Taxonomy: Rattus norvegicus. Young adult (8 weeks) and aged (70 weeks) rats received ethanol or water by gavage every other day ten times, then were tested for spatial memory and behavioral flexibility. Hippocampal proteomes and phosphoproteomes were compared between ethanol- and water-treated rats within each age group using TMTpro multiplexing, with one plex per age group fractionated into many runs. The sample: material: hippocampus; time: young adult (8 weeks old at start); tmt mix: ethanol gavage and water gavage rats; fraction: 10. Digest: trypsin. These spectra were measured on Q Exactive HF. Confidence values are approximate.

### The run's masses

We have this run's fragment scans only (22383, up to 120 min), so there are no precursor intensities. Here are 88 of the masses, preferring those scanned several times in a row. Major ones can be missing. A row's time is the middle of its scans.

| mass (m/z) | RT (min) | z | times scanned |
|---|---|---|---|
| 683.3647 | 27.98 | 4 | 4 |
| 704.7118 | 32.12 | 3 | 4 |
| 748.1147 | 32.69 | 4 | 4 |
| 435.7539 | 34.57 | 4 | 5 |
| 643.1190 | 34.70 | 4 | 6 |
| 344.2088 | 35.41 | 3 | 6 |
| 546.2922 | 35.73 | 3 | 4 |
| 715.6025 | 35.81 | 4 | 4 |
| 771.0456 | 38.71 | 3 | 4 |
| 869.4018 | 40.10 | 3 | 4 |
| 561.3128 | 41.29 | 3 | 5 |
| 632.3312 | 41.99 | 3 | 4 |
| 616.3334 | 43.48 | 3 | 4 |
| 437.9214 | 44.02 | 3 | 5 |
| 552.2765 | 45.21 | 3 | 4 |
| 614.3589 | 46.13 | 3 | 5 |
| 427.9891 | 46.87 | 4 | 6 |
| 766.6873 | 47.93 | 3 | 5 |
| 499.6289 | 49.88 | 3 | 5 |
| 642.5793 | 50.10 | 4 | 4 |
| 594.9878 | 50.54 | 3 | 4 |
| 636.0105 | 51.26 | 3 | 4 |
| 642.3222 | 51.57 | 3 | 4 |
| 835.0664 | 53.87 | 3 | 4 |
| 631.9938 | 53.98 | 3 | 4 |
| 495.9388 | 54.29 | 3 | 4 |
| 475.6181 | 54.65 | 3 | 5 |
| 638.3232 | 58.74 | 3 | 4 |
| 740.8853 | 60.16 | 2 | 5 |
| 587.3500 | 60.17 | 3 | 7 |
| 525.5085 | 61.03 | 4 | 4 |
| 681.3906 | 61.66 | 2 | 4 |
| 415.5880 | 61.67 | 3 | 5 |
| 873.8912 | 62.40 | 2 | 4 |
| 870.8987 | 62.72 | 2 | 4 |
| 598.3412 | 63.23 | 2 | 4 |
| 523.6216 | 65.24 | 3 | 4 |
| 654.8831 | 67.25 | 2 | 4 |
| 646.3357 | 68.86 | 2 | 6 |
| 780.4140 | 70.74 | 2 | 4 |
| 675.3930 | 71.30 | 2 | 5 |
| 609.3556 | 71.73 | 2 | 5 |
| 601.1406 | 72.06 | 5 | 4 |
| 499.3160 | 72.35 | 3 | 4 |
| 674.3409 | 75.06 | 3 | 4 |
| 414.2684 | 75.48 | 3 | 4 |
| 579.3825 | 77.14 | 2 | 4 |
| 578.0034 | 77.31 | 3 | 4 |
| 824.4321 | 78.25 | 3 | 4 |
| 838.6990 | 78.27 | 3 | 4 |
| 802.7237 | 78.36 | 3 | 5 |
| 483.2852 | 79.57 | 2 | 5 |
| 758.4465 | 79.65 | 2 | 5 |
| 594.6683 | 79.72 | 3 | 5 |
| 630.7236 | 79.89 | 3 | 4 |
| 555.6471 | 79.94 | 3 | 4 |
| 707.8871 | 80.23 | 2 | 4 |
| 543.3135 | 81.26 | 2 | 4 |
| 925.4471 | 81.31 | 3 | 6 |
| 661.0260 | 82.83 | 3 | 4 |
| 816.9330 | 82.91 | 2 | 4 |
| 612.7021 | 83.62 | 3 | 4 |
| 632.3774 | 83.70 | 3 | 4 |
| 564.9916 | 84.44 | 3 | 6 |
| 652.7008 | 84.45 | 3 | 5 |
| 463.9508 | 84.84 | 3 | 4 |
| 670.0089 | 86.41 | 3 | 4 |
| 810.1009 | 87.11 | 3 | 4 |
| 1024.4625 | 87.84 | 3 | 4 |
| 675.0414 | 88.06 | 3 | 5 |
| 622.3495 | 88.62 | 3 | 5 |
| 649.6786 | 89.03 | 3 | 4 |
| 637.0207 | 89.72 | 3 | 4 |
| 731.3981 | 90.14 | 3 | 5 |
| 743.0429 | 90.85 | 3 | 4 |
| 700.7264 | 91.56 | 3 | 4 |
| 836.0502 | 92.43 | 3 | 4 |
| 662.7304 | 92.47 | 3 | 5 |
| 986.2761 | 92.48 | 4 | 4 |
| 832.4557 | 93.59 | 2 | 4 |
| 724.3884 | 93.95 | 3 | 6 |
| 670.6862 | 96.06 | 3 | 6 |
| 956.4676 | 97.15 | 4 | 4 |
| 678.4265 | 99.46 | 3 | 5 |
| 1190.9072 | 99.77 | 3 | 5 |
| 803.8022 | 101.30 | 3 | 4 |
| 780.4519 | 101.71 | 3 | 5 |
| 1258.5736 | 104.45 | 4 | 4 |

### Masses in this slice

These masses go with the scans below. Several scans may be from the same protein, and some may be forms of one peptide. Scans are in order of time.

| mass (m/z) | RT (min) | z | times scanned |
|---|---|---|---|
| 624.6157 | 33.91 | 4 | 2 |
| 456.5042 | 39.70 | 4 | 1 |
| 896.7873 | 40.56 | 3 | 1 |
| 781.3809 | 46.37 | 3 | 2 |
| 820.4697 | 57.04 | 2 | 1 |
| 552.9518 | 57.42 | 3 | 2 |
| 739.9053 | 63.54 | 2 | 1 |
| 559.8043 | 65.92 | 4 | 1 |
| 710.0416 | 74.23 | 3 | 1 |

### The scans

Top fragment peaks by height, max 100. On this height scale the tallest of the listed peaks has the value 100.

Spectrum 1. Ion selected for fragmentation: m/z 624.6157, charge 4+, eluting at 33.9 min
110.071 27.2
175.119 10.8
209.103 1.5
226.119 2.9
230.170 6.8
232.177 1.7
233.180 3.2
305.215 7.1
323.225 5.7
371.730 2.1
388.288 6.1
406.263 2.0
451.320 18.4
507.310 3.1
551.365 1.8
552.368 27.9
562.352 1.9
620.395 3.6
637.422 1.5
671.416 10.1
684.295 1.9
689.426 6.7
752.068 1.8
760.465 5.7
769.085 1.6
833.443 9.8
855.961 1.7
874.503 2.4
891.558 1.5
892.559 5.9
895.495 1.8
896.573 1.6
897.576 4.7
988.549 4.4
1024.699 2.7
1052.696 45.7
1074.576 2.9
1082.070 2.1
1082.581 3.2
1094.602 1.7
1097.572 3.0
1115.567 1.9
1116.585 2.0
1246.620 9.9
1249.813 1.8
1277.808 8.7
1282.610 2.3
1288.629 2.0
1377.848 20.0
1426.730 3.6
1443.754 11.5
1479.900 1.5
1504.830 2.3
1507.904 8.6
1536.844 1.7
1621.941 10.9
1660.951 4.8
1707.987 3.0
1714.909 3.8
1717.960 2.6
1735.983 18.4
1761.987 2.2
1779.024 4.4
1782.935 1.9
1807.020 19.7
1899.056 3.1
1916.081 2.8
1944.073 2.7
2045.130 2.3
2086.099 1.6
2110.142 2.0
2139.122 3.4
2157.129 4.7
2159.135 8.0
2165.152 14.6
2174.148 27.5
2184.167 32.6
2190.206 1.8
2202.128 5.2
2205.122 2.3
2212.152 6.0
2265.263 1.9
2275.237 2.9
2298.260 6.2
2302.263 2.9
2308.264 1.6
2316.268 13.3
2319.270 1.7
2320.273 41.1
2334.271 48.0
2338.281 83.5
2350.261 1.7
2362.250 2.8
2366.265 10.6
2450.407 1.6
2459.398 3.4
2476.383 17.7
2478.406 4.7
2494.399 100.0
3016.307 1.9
Interpreted peaks: imm. H 110.071, tag ion 305.215, y4-H2O²⁺ 371.730, b1 406.263, y1 451.320, b2 507.310, y2 552.368, b3 620.395, y3-H2O 671.416, int PQTENN 684.295, y3 689.426, y4 760.465, y5 874.503, b11-NH3²⁺ 895.495, y6 988.549, a4 1024.699, b4 1052.696, a6 1249.813, b6 1277.808, y10-NH3 1426.730, y10 1443.754, a8 1479.900, b8 1507.904, b9 1621.941, a10 1707.987, b10-H2O 1717.960, b10 1735.983, a11 1779.024, b11 1807.020, a12 1916.081, b12 1944.073, b13 2045.130
Peptide call: (tmtpro)-TTIK(tmtpro)PQTENNAHTK(tmtpro) (99%)

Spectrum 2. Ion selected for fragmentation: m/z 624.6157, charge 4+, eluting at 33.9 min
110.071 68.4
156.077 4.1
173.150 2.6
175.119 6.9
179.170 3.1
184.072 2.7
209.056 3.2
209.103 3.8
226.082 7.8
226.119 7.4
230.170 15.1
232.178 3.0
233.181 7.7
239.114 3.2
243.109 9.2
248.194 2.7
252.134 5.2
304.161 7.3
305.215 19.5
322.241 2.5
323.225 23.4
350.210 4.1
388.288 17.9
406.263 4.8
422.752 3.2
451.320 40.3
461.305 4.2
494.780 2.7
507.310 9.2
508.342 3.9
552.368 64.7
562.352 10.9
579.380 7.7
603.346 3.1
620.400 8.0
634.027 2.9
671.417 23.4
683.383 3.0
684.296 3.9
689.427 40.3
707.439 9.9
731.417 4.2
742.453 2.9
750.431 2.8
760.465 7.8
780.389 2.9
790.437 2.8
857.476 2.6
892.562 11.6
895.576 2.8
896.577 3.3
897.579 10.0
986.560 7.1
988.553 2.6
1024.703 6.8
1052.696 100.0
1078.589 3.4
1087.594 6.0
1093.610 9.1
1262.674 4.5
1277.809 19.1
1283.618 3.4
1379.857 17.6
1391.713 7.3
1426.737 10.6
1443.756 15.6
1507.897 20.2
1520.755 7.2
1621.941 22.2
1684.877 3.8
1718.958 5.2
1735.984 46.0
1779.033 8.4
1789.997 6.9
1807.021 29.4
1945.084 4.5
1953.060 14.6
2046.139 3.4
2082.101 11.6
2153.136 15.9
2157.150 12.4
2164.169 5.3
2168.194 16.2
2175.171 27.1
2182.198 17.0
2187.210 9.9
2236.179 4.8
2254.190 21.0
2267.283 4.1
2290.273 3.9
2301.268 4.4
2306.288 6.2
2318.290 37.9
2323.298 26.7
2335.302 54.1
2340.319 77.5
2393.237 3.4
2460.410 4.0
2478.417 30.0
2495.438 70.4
Same precursor as scan 1 and at about the same time. Shared peaks include scan 1's b10, b11, y1, y2, y3, y4, y6 and y10.
Interpreted peaks: imm. H 110.071, int AH 209.103, int PQ 226.119, int HT 239.114, tag ion 305.215, b1 406.263, y1 451.320, y6²⁺ 494.780, b2 507.310, y2 552.368, b3 620.400, y3-H2O 671.417, int PQTENN 684.296, y3 689.427, y4-H2O 742.453, y4 760.465, y5-NH3 857.476, y12-NH3²⁺ 986.560, y6 988.553, a4 1024.703, b4 1052.696, b6 1277.809, y10-NH3 1426.737, y10 1443.756, b8 1507.897, b9 1621.941, b10-NH3 1718.958, b10 1735.984, a11 1779.033, b11-NH3 1789.997, b11 1807.021, precursor 2495.438
Peptide call: (tmtpro)-TTIK(tmtpro)PQTENNAHTK(tmtpro) (99%)

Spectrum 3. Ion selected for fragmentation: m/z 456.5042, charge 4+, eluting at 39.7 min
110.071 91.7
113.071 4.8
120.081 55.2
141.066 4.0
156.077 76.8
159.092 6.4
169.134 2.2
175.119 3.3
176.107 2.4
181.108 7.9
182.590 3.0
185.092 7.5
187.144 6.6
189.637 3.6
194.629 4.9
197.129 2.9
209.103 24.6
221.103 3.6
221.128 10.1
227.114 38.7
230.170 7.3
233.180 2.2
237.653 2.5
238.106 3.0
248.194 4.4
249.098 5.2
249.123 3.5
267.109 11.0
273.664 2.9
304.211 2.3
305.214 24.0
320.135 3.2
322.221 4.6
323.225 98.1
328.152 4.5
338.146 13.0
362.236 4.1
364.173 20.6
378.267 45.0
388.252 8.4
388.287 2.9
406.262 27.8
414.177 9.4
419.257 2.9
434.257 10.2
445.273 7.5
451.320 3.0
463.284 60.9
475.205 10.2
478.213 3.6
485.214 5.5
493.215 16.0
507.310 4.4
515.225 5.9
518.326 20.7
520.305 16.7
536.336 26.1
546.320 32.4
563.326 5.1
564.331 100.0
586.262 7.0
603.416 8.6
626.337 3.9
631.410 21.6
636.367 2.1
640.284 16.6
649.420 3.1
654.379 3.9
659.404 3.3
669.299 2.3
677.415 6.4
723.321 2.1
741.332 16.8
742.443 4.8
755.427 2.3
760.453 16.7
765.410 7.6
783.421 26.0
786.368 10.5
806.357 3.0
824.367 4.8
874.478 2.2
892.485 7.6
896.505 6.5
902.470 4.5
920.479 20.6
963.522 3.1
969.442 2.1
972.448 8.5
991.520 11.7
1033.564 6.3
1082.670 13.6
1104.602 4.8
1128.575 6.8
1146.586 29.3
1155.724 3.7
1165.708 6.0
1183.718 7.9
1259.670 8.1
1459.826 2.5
Interpreted peaks: none
Peptide call: unidentified

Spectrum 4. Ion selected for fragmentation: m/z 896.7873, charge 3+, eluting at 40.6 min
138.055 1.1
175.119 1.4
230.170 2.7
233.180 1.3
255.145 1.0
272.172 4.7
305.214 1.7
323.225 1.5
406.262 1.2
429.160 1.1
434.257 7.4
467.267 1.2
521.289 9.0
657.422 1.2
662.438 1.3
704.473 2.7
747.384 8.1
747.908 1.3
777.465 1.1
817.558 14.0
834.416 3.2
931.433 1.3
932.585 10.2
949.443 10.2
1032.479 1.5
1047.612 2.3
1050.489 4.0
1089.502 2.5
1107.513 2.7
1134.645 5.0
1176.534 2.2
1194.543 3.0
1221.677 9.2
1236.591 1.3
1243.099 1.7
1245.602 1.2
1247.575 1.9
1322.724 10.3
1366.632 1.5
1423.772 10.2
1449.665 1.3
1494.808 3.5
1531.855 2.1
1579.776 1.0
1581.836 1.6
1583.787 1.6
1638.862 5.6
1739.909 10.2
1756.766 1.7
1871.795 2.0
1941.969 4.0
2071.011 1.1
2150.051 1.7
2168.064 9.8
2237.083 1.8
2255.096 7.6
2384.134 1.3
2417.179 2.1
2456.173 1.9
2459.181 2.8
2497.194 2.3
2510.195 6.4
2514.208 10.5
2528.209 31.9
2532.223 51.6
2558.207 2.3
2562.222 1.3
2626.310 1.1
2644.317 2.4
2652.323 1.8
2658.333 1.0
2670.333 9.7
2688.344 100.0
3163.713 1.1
Interpreted peaks: y1 175.119, y2-NH3 255.145, y2 272.172, tag ion 305.214, a1 406.262, int PESD 429.160, b1 434.257, b2 521.289, y3 704.473, b4 747.384, y11²⁺ 747.908, y4 817.558, b5 834.416, b6-H2O 931.433, y5 932.585, b6 949.443, b7-H2O 1032.479, y6 1047.612, b7 1050.489, b8-H2O 1089.502, b8 1107.513, y7 1134.645, b9-H2O 1176.534, b9 1194.543, y8 1221.677, b10-H2O 1247.575, y9 1322.724, b11 1366.632, y10 1423.772, b12-H2O 1449.665, y11 1494.808, y12 1581.836, y13 1638.862, y14 1739.909, b15 1756.766, b16 1871.795, y16 1941.969, y17 2071.011, y18-H2O 2150.051, y18 2168.064, y19-H2O 2237.083, y19 2255.096, b18 2417.179, b19-NH3 2497.194, precursor 2688.344
Peptide call: (tmtpro)-ESPESDTGSATTSSDDIK(tmtpro)PR (99%)

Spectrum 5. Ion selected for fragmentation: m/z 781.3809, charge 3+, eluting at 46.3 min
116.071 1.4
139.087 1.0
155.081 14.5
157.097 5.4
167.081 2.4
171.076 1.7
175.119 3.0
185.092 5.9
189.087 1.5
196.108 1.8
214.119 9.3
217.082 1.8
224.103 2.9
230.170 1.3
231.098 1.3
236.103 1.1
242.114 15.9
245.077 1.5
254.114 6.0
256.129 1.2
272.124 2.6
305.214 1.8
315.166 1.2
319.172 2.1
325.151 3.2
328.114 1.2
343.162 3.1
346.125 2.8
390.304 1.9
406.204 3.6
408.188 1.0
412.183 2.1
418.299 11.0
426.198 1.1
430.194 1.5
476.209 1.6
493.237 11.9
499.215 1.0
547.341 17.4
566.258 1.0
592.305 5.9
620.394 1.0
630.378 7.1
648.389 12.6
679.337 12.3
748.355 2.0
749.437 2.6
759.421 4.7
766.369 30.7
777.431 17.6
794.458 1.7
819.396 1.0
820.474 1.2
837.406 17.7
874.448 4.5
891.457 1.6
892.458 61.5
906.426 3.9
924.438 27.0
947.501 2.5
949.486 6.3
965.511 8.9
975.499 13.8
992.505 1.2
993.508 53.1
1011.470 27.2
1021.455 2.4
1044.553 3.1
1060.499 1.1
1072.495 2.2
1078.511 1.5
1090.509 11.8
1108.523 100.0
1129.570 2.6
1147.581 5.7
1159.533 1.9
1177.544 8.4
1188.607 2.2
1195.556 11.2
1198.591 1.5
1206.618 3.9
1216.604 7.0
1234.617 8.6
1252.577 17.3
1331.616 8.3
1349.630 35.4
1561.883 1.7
Interpreted peaks: int PG 155.081, int SP-CO 157.097, int SP-H2O 167.081, y1 175.119, int SP 185.092, int DT-CO 189.087, int DT 217.082, int PGS-H2O 224.103, int ET 231.098, int PGS 242.114, int ED 245.077, int SPS-H2O 254.114, int TPG 256.129, int SPS 272.124, tag ion 305.214, y3 319.172, int TED-H2O 328.114, int TPGS 343.162, int TED 346.125, a1 390.304, y4 406.204, b1 418.299, int PGSPS 426.198, int PSSAS 430.194, y5-NH3 476.209, y5 493.237, b2 547.341, y6 592.305, a3 620.394, b3-H2O 630.378, b3 648.389, y7 679.337, y8-H2O 748.355, a4 749.437, b4-H2O 759.421, y8 766.369, b4 777.431, y9-H2O 819.396, y9 837.406, b5-H2O 874.448, b5 892.458, y10-H2O 906.426, y10 924.438, a6 965.511, b6-H2O 975.499, b6 993.508, y11 1011.470, y12-H2O 1090.509, y12 1108.523, b8-H2O 1129.570, b8 1147.581, y13-H2O 1177.544, y13 1195.556, a9 1206.618, b9-H2O 1216.604, b9 1234.617, y14 1252.577, y15-H2O 1331.616, y15 1349.630
Peptide call: (tmtpro)-LETEDTPGSPSSASSVSSGSR (99%)

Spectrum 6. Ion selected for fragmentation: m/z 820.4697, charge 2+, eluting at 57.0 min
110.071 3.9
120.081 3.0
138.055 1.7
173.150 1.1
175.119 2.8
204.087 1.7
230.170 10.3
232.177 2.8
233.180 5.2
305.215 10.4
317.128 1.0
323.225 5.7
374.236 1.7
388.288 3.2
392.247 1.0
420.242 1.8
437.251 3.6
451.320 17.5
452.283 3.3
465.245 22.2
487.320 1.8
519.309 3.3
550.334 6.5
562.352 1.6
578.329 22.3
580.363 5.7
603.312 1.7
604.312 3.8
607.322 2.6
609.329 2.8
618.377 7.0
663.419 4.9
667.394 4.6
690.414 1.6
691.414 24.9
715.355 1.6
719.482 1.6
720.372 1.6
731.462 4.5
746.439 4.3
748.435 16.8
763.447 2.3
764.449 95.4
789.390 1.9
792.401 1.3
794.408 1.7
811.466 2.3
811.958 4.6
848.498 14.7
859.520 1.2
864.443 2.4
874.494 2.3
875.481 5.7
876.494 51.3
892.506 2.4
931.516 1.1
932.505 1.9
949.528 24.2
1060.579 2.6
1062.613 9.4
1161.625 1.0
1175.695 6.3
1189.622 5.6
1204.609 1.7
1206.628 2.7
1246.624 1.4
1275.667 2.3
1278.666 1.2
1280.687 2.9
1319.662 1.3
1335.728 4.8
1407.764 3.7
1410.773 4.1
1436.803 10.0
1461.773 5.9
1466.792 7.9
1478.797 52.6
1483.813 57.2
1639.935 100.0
Interpreted peaks: tag ion 305.215, a1 437.251, y1 451.320, b1 465.245, a2 550.334, y2-H2O 562.352, b2 578.329, y2 580.363, a3 663.419, y3 667.394, b3 691.414, y4-H2O 746.439, b4 748.435, y4 764.449, precursor-H2O²⁺ 811.466, precursor-NH3²⁺ 811.958, a5 848.498, y5-H2O 874.494, y5-NH3 875.481, b5 876.494, y5 892.506, y6-H2O 931.516, y6-NH3 932.505, y6 949.528, b7 1060.579, y7 1062.613, a8 1161.625, y8 1175.695, b8 1189.622, precursor 1639.935
Peptide call: (tmtpro)-C(cam)LLGQPSEK(tmtpro) (99%)

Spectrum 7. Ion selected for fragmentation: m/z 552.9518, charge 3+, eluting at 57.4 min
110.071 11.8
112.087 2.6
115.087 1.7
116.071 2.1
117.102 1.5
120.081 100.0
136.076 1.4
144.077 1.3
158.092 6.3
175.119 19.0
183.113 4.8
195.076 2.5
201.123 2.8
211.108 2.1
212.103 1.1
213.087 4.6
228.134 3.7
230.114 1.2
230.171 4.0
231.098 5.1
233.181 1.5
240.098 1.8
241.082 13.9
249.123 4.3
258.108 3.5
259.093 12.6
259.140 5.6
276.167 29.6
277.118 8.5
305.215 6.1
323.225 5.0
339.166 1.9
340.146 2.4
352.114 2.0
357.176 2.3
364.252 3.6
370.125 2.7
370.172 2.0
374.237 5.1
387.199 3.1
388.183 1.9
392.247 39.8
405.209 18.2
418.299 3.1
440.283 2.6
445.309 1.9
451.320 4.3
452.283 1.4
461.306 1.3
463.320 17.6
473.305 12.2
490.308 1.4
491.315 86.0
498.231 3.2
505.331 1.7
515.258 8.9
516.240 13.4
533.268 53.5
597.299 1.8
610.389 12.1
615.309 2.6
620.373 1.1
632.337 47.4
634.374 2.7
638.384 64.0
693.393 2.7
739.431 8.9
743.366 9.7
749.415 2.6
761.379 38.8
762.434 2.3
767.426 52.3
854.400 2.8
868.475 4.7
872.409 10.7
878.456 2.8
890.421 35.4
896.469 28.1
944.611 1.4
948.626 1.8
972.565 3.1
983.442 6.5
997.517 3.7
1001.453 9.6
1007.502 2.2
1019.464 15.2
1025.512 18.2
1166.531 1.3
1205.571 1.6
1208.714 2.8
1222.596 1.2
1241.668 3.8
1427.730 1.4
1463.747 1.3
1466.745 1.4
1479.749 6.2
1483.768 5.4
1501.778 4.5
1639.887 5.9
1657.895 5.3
Interpreted peaks: imm. R-NH3 112.087, imm. F 120.081, y1-NH3 158.092, y1 175.119, int ET-H2O 213.087, int VQ 228.134, int QE-CO 230.114, int ET 231.098, int QE-H2O 240.098, int EE-H2O 241.082, int FE-CO 249.123, int QE 258.108, int EE 259.093, y2-NH3 259.140, y2 276.167, int FE 277.118, tag ion 305.215, int EVQ-H2O 339.166, int EVQ 357.176, a1 364.252, y3-H2O 387.199, y3-NH3 388.183, b1 392.247, y3 405.209, a2 463.320, b2-H2O 473.305, b2 491.315, y4-H2O 515.258, y4-NH3 516.240, y4 533.268, a3 610.389, y5-NH3 615.309, b3-H2O 620.373, y5 632.337, b3 638.384, a4 739.431, y6-H2O 743.366, b4-H2O 749.415, y6 761.379, b4 767.426, a5 868.475, y7-H2O 872.409, b5-H2O 878.456, y7 890.421, b5 896.469, a6 997.517, y8-H2O 1001.453, b6-H2O 1007.502, y8 1019.464, b6 1025.512, y9 1166.531
Peptide call: (tmtpro)-SVFEEEVQETR (99%)

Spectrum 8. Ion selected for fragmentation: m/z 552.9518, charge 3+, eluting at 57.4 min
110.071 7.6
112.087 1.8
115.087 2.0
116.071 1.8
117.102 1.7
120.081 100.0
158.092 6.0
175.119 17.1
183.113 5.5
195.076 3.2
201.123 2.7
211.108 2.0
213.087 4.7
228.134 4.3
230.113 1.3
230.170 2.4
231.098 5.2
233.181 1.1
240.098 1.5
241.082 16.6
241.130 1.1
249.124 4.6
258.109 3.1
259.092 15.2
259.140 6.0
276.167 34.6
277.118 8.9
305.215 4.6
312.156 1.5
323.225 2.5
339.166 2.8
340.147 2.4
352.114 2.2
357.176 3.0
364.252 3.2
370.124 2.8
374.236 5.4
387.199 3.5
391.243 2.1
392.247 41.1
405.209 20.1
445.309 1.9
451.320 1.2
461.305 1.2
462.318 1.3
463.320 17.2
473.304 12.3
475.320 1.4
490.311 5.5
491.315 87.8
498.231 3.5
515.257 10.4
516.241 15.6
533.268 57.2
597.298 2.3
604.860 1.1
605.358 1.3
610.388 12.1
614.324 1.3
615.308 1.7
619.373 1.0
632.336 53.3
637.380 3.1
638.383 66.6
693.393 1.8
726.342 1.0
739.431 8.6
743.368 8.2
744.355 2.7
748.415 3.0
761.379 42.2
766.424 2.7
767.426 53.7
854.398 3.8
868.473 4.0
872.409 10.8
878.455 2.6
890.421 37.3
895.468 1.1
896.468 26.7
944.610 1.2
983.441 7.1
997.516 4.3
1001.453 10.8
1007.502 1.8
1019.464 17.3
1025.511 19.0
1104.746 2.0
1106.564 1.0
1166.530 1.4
The same precursor as scan 7 and at about the same time. Shared peaks include scan 7's y2, y3, y4, y5, y6, y7, y8 and y9.
Interpreted peaks: imm. R-NH3 112.087, imm. F 120.081, y1-NH3 158.092, y1 175.119, int ET-H2O 213.087, int VQ 228.134, int QE-CO 230.113, int ET 231.098, int QE-H2O 240.098, int EE-H2O 241.082, int FE-CO 249.124, int QE 258.109, int EE 259.092, y2-NH3 259.140, y2 276.167, int FE 277.118, tag ion 305.215, int EVQ-H2O 339.166, int EVQ 357.176, a1 364.252, y3-H2O 387.199, b1 392.247, y3 405.209, a2 463.320, b2-H2O 473.304, b2 491.315, y4-H2O 515.257, y4-NH3 516.241, y4 533.268, a3 610.388, y5-H2O 614.324, y5-NH3 615.308, y5 632.336, b3 638.383, a4 739.431, y6-H2O 743.368, y6-NH3 744.355, y6 761.379, b4 767.426, a5 868.473, y7-H2O 872.409, b5-H2O 878.455, y7 890.421, b5 896.468, a6 997.516, y8-H2O 1001.453, b6-H2O 1007.502, y8 1019.464, b6 1025.511, b7-H2O 1106.564, y9 1166.530
Peptide call: (tmtpro)-SVFEEEVQETR (99%)

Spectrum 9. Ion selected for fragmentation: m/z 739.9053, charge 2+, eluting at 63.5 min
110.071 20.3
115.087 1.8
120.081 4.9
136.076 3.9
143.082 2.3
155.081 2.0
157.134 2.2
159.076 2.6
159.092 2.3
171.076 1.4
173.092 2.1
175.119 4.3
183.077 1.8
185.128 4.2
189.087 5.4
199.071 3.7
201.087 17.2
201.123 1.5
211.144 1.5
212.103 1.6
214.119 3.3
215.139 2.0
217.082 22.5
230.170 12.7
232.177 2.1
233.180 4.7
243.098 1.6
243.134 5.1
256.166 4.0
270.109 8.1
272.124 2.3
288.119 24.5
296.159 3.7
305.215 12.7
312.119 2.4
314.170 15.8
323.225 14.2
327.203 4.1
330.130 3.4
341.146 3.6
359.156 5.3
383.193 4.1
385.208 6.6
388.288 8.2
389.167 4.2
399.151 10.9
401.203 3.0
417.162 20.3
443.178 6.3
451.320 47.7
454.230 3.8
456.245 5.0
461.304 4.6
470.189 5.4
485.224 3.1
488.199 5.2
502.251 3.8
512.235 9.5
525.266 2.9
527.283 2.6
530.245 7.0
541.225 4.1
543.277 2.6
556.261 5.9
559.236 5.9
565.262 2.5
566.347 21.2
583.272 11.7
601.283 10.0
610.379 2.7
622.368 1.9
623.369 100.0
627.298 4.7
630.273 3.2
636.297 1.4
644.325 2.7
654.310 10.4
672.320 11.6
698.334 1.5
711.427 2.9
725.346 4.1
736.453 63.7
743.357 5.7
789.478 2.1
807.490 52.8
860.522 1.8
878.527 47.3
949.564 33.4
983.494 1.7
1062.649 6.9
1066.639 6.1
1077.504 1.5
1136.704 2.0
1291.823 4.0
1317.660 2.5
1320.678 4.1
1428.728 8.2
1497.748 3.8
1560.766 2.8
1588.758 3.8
Interpreted peaks: int AA-CO 115.087, int AA 143.082, int LA-CO 157.134, int EA-CO 173.092, int EA-H2O 183.077, int LA 185.128, a2 189.087, b2-H2O 199.071, int EA 201.087, int AAA 214.119, int EL-CO 215.139, b2 217.082, int EL 243.134, int LAA 256.166, b3-H2O 270.109, b3 288.119, int AEL-H2O 296.159, tag ion 305.215, int EAE-H2O 312.119, int AEL 314.170, int LAAA 327.203, int EAE 330.130, int AELA 385.208, a4 389.167, b4-H2O 399.151, b4 417.162, y1 451.320, a5 502.251, b5-H2O 512.235, b5 530.245, y2 566.347, b6-H2O 583.272, b6 601.283, y3 623.369, a7 644.325, b7-H2O 654.310, b7 672.320, b8-H2O 725.346, y4 736.453, b8 743.357, y5-H2O 789.478, y5 807.490, y6-H2O 860.522, y6 878.527, y7 949.564, y8 1062.649
Peptide call: SEAELAAALGDK(tmtpro) (99%)

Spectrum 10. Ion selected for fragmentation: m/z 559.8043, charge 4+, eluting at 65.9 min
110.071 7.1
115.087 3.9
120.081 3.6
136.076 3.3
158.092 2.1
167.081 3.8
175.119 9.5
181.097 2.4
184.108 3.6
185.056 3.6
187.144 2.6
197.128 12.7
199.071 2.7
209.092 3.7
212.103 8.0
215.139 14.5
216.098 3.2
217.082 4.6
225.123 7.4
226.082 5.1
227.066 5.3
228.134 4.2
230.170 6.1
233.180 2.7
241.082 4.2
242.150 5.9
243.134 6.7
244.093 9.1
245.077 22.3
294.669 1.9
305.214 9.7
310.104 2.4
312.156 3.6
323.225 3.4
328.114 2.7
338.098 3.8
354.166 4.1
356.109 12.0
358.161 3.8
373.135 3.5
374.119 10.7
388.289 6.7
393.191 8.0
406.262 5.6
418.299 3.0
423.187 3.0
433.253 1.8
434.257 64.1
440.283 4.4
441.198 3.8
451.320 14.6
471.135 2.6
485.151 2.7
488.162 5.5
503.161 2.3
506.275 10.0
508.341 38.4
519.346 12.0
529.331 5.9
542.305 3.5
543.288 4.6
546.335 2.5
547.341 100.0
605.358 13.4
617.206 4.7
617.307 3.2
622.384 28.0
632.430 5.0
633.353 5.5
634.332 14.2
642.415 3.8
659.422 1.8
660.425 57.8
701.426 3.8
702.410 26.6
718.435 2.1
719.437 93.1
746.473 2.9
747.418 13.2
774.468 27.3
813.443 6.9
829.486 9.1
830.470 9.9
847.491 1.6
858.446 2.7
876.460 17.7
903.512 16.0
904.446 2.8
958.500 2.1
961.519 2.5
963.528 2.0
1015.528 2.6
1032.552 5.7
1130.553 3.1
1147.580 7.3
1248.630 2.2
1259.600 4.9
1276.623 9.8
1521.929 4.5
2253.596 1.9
Interpreted peaks: int PN-CO 184.108, int PN 212.103, int EI-CO 215.139, int NE-CO 216.098, int ED-CO 217.082, int EI-H2O 225.123, int NE-H2O 226.082, int ED-H2O 227.066, int LN 228.134, int IQ 242.150, int EI 243.134, int NE 244.093, int ED 245.077, tag ion 305.214, int EED-H2O 356.109, int DEI 358.161, int NEE 373.135, int EED 374.119, a1 406.262, b1 434.257, y1 451.320, int NEED 488.162, int EEDE 503.161, y2 508.341, a2 519.346, b2-H2O 529.331, b2 547.341, y3-NH3 605.358, y3 622.384, a3 632.430, b3-H2O 642.415, b3 660.425, y4-H2O 701.426, y4-NH3 702.410, y4 719.437, a4 746.473, b4 774.468, y5-NH3 830.470, y5 847.491, b5 903.512, b6-NH3 1015.528, b6 1032.552, b7-NH3 1130.553, b7 1147.580, a8 1248.630, b8-NH3 1259.600, b8 1276.623
Peptide call: (tmtpro)-EILNEEDEIQPNGK(tmtpro) (99%)

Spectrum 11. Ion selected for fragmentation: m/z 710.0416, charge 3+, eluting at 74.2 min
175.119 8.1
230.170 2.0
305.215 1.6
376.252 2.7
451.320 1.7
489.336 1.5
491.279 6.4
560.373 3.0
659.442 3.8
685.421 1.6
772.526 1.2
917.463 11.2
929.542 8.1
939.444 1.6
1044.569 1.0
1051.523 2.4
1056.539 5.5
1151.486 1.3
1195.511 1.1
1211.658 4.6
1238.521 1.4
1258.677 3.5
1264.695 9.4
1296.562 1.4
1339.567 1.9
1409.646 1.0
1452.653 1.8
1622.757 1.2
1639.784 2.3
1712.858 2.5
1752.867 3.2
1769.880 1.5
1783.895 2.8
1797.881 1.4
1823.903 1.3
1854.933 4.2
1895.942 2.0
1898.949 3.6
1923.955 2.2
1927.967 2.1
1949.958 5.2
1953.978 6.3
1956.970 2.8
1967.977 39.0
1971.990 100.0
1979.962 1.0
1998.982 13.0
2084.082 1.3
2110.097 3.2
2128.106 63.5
Interpreted peaks: y1 175.119, tag ion 305.215, b1 376.252, b2 489.336, b3 560.373, b4 659.442, b5 772.526, y9 917.463, y12-NH3 1151.486, b10 1211.658, y13-NH3 1238.521, b11-H2O 1264.695, y14-NH3 1339.567, y15-NH3 1452.653, y17-NH3 1622.757, y17 1639.784, b15 1712.858, y18 1752.867, b16 1783.895, b17 1854.933, precursor 2128.106
Peptide call: (tmtpro)-AIAVLTSGGDAQGMNAAVR with a sodium ion in place of a proton (+21.982 Da) (unlocalised) (90%)

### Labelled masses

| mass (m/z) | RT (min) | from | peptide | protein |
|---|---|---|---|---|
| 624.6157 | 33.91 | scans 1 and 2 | (tmtpro)-TTIK(tmtpro)PQTENNAHTK(tmtpro) | Btbd8 |
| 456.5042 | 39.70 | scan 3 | unknown | - |
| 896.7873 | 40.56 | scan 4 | (tmtpro)-ESPESDTGSATTSSDDIK(tmtpro)PR | Btbd8 |
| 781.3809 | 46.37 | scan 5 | (tmtpro)-LETEDTPGSPSSASSVSSGSR | Lmnb2 |
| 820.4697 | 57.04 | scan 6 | (tmtpro)-C(cam)LLGQPSEK(tmtpro) | Btbd8 |
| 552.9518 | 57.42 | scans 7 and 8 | (tmtpro)-SVFEEEVQETR | Lmnb2 |
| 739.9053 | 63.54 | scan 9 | SEAELAAALGDK(tmtpro) | Lmnb2 |
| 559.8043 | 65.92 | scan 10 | (tmtpro)-EILNEEDEIQPNGK(tmtpro) | Acsl3 |
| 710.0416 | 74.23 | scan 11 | (tmtpro)-AIAVLTSGGDAQGMNAAVR with a sodium ion in place of a proton (+21.982 Da); the site is not settled | a variant or close relative of Pfkm |

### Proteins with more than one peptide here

- Scans 1, 2, 4 and 6: 3 peptides of BTB/POZ domain-containing protein 8 (Btbd8, D4A0X3). These scans cover residues 627-640, 1160-1168 and 1204-1223 of its 1749 residues.
- Scans 5, 7, 8 and 9: 3 peptides of Lamin B2 (Lmnb2, D3ZLC1). These scans cover residues 155-166, 220-230 and 439-459 of its 640 residues.